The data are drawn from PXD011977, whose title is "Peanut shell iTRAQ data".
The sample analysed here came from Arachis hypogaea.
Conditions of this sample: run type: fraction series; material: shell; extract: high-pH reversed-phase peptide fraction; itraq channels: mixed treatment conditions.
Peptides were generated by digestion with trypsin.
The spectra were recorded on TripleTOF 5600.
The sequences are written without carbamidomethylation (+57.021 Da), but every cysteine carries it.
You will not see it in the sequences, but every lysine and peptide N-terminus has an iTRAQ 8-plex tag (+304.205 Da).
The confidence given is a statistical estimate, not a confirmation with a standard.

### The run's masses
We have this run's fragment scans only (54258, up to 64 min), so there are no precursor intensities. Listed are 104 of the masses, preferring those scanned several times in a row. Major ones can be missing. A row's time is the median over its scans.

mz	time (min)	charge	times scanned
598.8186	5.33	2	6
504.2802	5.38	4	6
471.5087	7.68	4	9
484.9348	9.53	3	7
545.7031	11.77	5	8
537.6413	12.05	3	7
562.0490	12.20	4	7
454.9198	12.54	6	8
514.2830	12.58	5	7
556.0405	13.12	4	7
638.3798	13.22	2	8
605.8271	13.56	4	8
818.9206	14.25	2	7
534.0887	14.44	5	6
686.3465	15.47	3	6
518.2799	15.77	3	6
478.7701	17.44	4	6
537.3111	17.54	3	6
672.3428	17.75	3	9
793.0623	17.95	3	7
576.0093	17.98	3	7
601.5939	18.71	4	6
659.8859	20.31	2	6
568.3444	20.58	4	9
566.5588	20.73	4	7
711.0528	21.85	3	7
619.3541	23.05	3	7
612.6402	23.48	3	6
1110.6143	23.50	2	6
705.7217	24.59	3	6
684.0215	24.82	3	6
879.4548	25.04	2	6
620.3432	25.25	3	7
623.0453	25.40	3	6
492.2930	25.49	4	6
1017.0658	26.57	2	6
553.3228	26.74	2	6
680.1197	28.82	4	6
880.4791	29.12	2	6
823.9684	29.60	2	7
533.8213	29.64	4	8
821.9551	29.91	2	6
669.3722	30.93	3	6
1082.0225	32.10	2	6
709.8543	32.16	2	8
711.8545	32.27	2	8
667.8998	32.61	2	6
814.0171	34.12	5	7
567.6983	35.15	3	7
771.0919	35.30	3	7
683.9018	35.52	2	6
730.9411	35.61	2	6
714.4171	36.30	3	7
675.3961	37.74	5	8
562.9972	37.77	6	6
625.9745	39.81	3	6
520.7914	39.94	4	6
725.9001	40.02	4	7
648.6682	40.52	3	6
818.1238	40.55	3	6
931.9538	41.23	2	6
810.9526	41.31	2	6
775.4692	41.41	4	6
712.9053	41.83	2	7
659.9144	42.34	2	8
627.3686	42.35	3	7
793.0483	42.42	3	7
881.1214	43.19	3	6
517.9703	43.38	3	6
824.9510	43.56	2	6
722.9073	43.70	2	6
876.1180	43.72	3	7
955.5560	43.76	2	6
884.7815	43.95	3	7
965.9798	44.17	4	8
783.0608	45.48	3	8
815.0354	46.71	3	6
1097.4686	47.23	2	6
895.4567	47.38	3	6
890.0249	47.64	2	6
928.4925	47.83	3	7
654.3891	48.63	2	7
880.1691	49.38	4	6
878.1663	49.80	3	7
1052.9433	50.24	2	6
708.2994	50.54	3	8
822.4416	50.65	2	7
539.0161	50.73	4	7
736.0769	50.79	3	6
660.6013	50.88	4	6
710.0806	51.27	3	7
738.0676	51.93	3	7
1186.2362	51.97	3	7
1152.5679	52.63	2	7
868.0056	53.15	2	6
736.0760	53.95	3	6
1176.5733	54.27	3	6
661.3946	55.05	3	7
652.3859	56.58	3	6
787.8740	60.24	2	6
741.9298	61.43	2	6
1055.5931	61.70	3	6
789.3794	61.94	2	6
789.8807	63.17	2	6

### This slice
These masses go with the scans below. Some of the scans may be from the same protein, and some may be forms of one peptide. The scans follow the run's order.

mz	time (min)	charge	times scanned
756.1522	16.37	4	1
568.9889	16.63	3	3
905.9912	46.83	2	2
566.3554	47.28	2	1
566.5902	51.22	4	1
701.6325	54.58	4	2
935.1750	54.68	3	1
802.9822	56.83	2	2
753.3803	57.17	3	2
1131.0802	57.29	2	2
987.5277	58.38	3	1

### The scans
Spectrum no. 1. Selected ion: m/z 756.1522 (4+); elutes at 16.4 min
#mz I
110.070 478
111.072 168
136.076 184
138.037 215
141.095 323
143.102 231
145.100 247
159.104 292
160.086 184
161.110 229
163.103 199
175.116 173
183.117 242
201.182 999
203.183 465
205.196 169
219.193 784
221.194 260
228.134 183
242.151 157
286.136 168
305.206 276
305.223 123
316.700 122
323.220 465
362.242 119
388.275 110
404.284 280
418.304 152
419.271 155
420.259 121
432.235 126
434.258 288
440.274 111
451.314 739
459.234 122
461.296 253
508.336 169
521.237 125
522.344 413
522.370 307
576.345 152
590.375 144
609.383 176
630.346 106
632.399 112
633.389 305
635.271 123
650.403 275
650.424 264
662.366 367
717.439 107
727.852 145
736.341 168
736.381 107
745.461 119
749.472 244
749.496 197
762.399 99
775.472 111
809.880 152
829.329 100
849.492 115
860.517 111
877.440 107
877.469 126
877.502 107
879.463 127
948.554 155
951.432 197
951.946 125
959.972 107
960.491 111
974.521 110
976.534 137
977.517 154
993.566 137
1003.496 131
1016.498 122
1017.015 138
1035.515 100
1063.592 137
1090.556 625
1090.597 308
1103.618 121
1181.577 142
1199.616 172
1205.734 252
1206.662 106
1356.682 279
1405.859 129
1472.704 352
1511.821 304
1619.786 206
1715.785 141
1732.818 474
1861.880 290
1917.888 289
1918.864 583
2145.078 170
Likeliest peptide: RDATEVNHEDFNEGIIQVQAK [high, 99%]
What each peak is: {"451.314": "y1", "650.424": "y3", "749.472": "y4", "576.345": "b2", "877.469": "b5", "976.534": "b6", "1090.597": "b7", "1356.682": "b9", "809.880": "b11++", "1732.818": "b12", "1861.880": "b13", "1918.864": "b14", "1016.498": "b15++", "2145.078": "b16", "633.389": "y3-NH3", "860.517": "y5-NH3", "630.346": "b3-NH3", "727.852": "b10-NH3++", "1715.785": "b12-NH3", "951.432": "b14-NH3++", "110.070": "Imm-H"}

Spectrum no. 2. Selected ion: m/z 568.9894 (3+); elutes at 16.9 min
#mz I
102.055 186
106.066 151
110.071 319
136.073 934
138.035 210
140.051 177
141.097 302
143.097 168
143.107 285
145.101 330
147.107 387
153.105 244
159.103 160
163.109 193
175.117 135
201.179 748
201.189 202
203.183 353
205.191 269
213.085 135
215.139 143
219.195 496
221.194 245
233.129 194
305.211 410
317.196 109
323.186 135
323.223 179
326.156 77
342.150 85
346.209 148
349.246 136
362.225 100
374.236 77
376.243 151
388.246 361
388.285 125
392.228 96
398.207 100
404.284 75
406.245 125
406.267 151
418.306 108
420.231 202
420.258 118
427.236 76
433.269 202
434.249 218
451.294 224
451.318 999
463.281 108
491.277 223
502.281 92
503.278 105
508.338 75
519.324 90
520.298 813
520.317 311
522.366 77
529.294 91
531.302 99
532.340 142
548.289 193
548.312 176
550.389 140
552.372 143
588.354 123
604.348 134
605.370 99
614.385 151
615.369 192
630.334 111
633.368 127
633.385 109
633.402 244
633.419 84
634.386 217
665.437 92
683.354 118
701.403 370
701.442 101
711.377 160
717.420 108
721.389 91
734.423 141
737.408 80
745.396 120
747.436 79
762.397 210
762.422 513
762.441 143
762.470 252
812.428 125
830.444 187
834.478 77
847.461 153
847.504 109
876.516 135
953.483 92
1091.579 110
Likeliest peptide: TNLELESYK [high, 99%]
What each peak is: {"451.318": "y1", "614.385": "y2", "701.403": "y3", "830.444": "y4", "406.267": "b1", "520.298": "b2", "633.385": "b3", "762.422": "b4", "1091.579": "b7", "812.428": "y4-H2O", "502.281": "b2-H2O", "503.278": "b2-NH3", "615.369": "b3-H2O", "745.396": "b4-NH3", "734.423": "a4", "102.055": "Imm-E", "136.073": "Imm-Y", "305.211": "intact tag"}

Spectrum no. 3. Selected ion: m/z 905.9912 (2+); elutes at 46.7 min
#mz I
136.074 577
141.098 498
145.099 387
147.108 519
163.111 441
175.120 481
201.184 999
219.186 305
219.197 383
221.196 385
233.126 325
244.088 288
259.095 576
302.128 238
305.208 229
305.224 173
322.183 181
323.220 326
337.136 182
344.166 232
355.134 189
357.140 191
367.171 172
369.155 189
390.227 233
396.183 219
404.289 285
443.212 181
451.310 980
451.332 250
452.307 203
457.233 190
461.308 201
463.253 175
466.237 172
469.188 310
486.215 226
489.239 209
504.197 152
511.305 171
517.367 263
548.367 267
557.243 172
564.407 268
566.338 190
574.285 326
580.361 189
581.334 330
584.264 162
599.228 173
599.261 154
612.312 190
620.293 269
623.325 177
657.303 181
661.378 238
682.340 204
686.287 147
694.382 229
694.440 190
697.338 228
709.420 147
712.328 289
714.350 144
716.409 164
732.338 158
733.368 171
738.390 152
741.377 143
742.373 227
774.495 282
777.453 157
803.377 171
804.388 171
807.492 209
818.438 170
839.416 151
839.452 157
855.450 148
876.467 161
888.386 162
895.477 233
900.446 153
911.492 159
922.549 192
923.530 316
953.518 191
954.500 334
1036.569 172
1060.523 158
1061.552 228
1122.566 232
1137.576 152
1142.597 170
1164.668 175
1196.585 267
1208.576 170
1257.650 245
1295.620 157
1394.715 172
Likeliest peptide: none found

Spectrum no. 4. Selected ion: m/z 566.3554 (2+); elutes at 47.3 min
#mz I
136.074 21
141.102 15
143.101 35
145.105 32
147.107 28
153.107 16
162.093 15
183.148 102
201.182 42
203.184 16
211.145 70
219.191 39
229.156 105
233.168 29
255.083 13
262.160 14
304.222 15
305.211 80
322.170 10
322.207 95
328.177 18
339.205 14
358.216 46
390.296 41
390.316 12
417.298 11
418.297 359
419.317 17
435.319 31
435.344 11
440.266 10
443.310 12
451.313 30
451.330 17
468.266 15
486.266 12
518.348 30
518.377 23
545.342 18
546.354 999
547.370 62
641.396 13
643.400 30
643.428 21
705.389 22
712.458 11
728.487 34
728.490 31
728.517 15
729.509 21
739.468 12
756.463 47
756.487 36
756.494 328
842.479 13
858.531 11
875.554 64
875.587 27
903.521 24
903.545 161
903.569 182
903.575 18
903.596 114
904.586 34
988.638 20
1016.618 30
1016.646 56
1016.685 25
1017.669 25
Likeliest peptide: IQPLFLP [low, 50%] / LQPLFLP [low, 50%]
I/L variants: identical fragment masses.
What each peak is for the first candidate: {"229.156": "y2", "418.297": "b1", "546.354": "b2", "643.400": "b3", "756.494": "b4", "903.569": "b5", "1016.646": "b6", "211.145": "y2-H2O", "358.216": "y3-H2O", "739.468": "b4-NH3", "390.296": "a1", "339.205": "QPL internal", "305.211": "intact tag"}

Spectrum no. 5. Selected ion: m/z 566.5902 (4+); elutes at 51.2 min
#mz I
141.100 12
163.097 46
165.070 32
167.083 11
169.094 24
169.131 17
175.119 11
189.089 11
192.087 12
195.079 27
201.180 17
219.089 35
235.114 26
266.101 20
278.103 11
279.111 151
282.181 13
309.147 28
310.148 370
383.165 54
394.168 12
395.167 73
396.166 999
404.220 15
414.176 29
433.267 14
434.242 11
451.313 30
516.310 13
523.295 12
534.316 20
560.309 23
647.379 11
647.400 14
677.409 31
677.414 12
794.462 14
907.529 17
Likeliest peptide: QTIFLPVVGLVDPEK [fairly high, 90%]
What each peak is: {"451.313": "y1", "677.414": "y3", "433.267": "b1", "534.316": "b2", "647.400": "b3", "794.462": "b4", "907.529": "y14-NH3++", "516.310": "b2-H2O"}

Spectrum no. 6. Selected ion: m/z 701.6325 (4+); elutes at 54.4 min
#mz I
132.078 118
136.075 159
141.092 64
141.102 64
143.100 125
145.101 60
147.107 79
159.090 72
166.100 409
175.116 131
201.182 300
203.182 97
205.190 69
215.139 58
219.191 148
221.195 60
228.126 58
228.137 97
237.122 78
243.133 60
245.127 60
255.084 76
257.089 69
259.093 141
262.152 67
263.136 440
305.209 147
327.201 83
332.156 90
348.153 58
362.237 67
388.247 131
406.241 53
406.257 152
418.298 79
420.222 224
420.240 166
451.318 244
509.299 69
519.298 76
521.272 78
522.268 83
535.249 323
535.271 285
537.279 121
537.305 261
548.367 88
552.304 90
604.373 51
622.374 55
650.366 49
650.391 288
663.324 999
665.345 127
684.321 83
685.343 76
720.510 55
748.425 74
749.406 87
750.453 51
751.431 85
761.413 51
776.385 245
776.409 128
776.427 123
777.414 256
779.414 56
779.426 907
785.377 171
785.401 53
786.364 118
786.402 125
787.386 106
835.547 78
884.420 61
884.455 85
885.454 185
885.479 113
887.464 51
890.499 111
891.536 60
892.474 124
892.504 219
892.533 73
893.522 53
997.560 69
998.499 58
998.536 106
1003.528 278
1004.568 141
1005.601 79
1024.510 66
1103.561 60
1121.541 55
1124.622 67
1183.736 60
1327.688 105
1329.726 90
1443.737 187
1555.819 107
Likeliest peptide: TMLELLNQLDGFSSDDRIK [high, 99%]
What each peak is: {"451.318": "y1", "720.510": "y3", "519.298": "y6++", "1124.622": "y7", "1443.737": "y10", "406.257": "b1", "537.305": "b2", "650.391": "b3", "779.426": "b4", "892.504": "b5", "1005.601": "b6", "761.413": "b4-H2O", "509.299": "a2", "751.431": "a4"}
Probably co-isolated: DDQILNVLVTYTASSR, 3+, precursor 700.38. Ions: y2 262.152, y4 420.222, b3 663.324, b4 776.409, y7 785.377

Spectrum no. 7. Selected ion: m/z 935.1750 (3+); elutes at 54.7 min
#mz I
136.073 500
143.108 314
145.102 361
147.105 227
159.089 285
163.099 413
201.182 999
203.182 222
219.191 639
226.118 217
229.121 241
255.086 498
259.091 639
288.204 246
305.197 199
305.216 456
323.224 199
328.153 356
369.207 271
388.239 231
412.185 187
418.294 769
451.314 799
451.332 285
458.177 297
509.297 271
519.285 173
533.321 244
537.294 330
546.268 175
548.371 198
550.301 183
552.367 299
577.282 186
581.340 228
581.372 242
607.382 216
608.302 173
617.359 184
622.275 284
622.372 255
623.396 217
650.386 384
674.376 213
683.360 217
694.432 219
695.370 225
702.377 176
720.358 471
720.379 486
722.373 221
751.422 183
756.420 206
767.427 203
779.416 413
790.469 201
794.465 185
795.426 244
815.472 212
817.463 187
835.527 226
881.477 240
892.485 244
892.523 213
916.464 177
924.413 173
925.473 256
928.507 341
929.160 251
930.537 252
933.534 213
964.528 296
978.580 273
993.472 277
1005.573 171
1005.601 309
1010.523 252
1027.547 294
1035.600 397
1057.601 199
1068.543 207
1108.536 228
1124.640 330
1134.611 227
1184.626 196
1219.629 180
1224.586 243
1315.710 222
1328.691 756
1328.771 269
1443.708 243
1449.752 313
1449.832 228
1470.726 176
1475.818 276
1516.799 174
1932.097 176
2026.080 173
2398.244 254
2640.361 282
Same neutral mass as scan 6, in a different charge state and at about the same time. Shared peaks include scan 6's b2, b3, b4, b5, b6, y1 and y7.
Likeliest peptide: TMLELLNQLDGFSSDDRIK [high, 99%]
What each peak is: {"451.314": "y1", "835.527": "y4", "1124.640": "y7", "1328.691": "y9", "722.373": "y10++", "2398.244": "y18", "537.294": "b2", "650.386": "b3", "779.416": "b4", "892.523": "b5", "1005.601": "b6", "1475.818": "b10", "933.534": "y5-NH3", "519.285": "b2-H2O", "509.297": "a2", "929.160": "precursor-H2O+++"}

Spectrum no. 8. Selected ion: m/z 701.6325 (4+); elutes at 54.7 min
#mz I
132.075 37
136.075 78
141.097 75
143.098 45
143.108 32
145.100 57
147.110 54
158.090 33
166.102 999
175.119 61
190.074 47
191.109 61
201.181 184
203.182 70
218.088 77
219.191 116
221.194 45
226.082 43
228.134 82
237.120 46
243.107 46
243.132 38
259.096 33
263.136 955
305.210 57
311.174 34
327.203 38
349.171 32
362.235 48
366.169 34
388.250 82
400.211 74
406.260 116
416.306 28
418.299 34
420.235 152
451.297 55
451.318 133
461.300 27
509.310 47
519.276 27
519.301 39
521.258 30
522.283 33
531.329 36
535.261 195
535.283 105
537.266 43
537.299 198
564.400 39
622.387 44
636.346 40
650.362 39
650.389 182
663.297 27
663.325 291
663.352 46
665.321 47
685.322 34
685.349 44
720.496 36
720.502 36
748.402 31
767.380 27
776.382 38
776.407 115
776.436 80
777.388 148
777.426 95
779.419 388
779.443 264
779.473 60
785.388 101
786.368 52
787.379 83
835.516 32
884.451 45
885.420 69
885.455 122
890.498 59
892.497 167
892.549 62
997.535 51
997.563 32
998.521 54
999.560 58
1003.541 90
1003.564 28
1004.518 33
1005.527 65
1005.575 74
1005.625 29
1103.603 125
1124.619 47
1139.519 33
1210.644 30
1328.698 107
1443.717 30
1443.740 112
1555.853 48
The same precursor as scan 6 and at about the same time. The peaks in common include scan 6's b3, b4, b5, y1, y3, y6++, y7 and y10.
Likeliest peptide: TMLELLNQLDGFSSDDRIK [high, 99%]
What each peak is: {"451.318": "y1", "564.400": "y2", "720.502": "y3", "835.516": "y4", "519.301": "y6++", "1124.619": "y7", "636.346": "y8++", "1328.698": "y9", "1443.740": "y10", "406.260": "b1", "537.299": "b2", "650.389": "b3", "779.419": "b4", "892.497": "b5", "1004.518": "y15-NH3++", "509.310": "a2", "622.387": "a3", "305.210": "intact tag"}
Probably co-isolated: DDQILNVLVTYTASSR, 3+, precursor 700.38. Ions: y1 175.119, b2 535.261, b3 663.325, b4 776.407, y8 884.451, y9 997.535, y11 1210.644

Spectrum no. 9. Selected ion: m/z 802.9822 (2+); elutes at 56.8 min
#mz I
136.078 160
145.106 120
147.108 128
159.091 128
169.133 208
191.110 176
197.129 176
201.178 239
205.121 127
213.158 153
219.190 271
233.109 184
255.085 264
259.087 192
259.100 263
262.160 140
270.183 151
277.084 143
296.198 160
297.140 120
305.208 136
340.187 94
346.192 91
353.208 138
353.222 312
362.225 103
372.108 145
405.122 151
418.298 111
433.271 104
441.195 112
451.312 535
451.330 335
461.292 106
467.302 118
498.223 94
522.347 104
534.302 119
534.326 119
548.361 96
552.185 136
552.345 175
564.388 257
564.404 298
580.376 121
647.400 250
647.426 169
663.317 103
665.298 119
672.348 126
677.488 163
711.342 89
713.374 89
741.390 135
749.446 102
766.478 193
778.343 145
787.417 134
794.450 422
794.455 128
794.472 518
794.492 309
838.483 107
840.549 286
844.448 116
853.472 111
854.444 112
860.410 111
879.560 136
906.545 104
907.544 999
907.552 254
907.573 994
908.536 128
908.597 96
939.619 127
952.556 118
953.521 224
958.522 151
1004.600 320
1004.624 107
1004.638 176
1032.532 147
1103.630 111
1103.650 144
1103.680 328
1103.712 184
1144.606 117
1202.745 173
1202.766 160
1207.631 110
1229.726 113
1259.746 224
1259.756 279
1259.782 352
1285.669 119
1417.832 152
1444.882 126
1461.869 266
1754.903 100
Relative to scan 5, this peptide measures about 658.38 Da lighter. Recurring here: scan 5's b1, b2, b3 and b4.
Likeliest peptide: QTIFLPVVGLVD [fairly high, 90%]
What each peak is: {"233.109": "y2", "346.192": "y3", "433.271": "b1", "534.326": "b2", "647.400": "b3", "794.472": "b4", "907.552": "b5", "1004.600": "b6", "1103.680": "b7", "1202.745": "b8", "1259.756": "b9", "766.478": "a4", "879.560": "a5"}

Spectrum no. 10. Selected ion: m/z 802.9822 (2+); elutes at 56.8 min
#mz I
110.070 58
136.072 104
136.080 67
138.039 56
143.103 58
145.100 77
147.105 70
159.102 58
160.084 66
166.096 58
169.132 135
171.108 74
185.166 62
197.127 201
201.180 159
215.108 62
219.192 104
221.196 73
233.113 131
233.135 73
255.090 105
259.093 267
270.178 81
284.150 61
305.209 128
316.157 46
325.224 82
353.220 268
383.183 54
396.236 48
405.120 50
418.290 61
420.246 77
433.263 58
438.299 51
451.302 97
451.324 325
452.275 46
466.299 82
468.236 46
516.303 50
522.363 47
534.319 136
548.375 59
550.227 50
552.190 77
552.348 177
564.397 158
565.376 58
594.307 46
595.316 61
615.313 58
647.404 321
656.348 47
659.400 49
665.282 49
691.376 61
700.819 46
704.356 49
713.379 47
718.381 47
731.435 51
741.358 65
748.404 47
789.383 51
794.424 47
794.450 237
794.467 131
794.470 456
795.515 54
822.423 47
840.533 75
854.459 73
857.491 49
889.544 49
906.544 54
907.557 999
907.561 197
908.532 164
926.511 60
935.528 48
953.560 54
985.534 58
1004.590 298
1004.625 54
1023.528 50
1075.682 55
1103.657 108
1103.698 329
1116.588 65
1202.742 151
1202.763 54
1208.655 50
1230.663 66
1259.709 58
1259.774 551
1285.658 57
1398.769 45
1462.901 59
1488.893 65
The same precursor as scan 9 and at about the same time. Shared peaks include that scan's b2, b3, b4, b5, b8, b9 and y2.
Likeliest peptide: QTIFLPVVGLVD [high, 99%]
What each peak is: {"233.113": "y2", "534.319": "b2", "647.404": "b3", "794.470": "b4", "907.557": "b5", "1202.742": "b8", "1259.774": "b9", "516.303": "b2-H2O", "889.544": "b5-H2O", "353.220": "PVVG internal", "466.299": "PVVGL internal"}

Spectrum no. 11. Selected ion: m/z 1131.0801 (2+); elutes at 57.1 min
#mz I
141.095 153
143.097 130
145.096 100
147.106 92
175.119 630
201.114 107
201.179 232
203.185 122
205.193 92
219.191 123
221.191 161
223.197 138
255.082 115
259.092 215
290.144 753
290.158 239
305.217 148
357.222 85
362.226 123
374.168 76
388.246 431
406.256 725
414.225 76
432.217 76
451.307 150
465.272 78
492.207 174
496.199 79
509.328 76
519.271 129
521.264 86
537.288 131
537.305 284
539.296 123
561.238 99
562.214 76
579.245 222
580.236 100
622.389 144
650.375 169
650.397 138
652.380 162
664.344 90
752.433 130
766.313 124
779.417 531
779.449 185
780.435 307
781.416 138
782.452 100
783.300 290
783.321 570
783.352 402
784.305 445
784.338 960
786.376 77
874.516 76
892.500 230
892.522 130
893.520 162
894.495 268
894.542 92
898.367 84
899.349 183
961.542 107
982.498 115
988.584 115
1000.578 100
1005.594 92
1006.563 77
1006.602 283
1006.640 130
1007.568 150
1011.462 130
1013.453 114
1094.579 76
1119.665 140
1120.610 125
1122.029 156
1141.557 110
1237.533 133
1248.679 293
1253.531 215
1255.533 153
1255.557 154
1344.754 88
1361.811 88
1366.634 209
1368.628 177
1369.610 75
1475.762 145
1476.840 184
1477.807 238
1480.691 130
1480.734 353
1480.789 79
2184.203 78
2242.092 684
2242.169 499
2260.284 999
Likeliest peptide: TMLELLN(+0.98)QLDGFSSDDR with an M+2 precursor [medium, 70%] / TMLELLNQLDGFSSDDR with an M+3 precursor [very low, 15%]
Either deamidation, or the instrument picked a heavier isotope.
What each peak is for the first candidate: {"175.119": "y1", "290.144": "y2", "492.207": "y4", "579.245": "y5", "783.321": "y7", "898.367": "y8", "1480.691": "y13", "406.256": "b1", "537.305": "b2", "650.375": "b3", "779.417": "b4", "892.522": "b5", "1005.594": "b6", "1120.610": "b7", "1248.679": "b8", "562.214": "y5-NH3", "766.313": "y7-NH3", "561.238": "y10-H2O++", "874.516": "b5-H2O", "1344.754": "b9-NH3", "622.389": "a3", "893.520": "b5 isotope", "1006.602": "b6 isotope"}

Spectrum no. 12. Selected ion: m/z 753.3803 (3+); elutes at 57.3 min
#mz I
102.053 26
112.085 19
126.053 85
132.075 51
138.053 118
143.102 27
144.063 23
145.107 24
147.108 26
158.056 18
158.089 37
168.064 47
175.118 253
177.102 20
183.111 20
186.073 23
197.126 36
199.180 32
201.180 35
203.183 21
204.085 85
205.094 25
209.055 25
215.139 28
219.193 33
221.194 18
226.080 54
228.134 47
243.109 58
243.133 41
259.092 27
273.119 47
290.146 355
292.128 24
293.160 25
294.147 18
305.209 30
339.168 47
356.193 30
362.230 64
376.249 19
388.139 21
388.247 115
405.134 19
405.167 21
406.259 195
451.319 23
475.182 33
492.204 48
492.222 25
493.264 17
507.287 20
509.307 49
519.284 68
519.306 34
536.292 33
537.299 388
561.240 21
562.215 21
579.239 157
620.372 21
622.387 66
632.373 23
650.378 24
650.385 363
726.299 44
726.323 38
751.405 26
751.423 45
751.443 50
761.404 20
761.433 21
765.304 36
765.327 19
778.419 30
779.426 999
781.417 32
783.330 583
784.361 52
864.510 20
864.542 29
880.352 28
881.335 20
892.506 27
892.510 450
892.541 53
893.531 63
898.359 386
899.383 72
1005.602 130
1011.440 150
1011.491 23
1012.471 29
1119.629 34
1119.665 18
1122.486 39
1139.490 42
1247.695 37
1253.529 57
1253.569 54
Relative to scan 6, the neutral mass is about 545.38 Da lighter. Recurring here: that scan's b1, b2, b3, b4, b5 and b6. Moved by the same mass: scan 6's y7 to 579.239 (y5 here), y10 to 898.359 (y8 here).
Likeliest peptide: TMLELLNQLDGFSSDDR [high, 99%]
What each peak is: {"175.118": "y1", "290.146": "y2", "405.167": "y3", "492.204": "y4", "579.239": "y5", "726.299": "y6", "783.330": "y7", "898.359": "y8", "1011.440": "y9", "1139.490": "y10", "1253.529": "y11", "406.259": "b1", "537.299": "b2", "650.385": "b3", "779.426": "b4", "892.510": "b5", "1005.602": "b6", "1119.629": "b7", "1247.695": "b8", "273.119": "y2-NH3", "388.139": "y3-NH3", "475.182": "y4-NH3", "562.215": "y5-NH3", "765.327": "y7-H2O", "880.352": "y8-H2O", "881.335": "y8-NH3", "1122.486": "y10-NH3", "561.240": "y10-H2O++", "519.284": "b2-H2O", "632.373": "b3-H2O", "761.404": "b4-H2O", "509.307": "a2", "622.387": "a3", "864.510": "a5", "215.139": "LE-CO internal", "228.134": "LN internal", "243.109": "NQ internal", "243.133": "LE internal", "292.128": "GFS internal", "356.193": "LNQ internal", "102.053": "Imm-E", "112.085": "Imm-R-NH3"}

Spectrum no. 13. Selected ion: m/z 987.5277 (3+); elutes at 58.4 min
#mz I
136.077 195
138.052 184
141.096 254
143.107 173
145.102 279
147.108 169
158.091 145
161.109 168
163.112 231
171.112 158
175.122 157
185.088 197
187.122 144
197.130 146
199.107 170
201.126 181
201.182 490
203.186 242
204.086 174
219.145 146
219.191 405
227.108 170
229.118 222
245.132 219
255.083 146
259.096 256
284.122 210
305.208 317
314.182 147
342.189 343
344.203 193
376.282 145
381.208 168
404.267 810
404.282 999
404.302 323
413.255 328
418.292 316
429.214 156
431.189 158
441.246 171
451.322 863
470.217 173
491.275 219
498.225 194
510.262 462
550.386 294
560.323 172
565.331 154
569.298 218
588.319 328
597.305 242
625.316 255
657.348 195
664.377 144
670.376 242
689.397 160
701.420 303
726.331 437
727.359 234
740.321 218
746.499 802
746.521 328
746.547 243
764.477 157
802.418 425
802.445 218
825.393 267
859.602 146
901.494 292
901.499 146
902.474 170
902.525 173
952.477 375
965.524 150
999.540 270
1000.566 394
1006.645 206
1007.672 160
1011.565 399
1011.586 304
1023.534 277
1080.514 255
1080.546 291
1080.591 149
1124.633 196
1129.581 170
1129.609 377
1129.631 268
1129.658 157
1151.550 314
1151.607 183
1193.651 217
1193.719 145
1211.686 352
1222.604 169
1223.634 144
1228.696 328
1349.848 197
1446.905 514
Likeliest peptide: LHDLLDISPTLSEAAGAIVDDSFTR [fairly high, 90%]
What each peak is: {"175.122": "y1", "510.262": "y4", "740.321": "y6", "952.477": "y8", "1080.546": "y10", "1151.550": "y11", "1222.604": "y12", "418.292": "b1", "670.376": "b3", "1011.586": "b6", "1211.686": "b8", "158.091": "y1-NH3"}
Probably co-isolated: VPGEDVVEVVVSPPFVFLPVVK, 3+, precursor 987.25. Ions: y2 550.386, b5 802.418, b6 901.494, b7 1000.566, b8 1129.609, y9 1349.848, y10 1446.905

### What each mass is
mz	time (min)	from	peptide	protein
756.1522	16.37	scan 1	RDATEVNHEDFNEGIIQVQAK	AAA+ ATPase domain-containing protein (A0A444YJW3)
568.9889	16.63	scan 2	TNLELESYK	AAA+ ATPase domain-containing protein (A0A444YJW3)
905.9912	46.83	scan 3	no label	-
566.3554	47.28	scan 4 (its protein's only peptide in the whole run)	IQPLFLP (I or L uncertain)	Alpha-1,4 glucan phosphorylase (A0A445DNP8) (rests on one peptide)
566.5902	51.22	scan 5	QTIFLPVVGLVDPEK	AAA+ ATPase domain-containing protein (A0A444YJW3)
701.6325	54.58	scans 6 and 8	TMLELLNQLDGFSSDDRIK	AAA+ ATPase domain-containing protein (A0A444YJW3)
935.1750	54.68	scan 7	TMLELLNQLDGFSSDDRIK	AAA+ ATPase domain-containing protein (A0A444YJW3)
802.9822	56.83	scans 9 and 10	QTIFLPVVGLVD	AAA+ ATPase domain-containing protein (A0A444YJW3)
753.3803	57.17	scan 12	TMLELLNQLDGFSSDDR	AAA+ ATPase domain-containing protein (A0A444YJW3)
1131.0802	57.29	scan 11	TMLELLN(+0.98)QLDGFSSDDR with an M+2 precursor (uncertain)	AAA+ ATPase domain-containing protein (A0A444YJW3)
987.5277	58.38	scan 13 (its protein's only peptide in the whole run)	LHDLLDISPTLSEAAGAIVDDSFTR	Phospholipid/glycerol acyltransferase domain-containing protein (A0A445DI10) (rests on one peptide)

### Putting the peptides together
- Scans 1, 2, 5, 6, 7, 8, 9, 10, 11 and 12: 6 peptides of AAA+ ATPase domain-containing protein (Ahy_B06g081011, A0A444YJW3). These scans cover residues 61-69, 130-144, 309-327 and 410-430 of its 439 residues.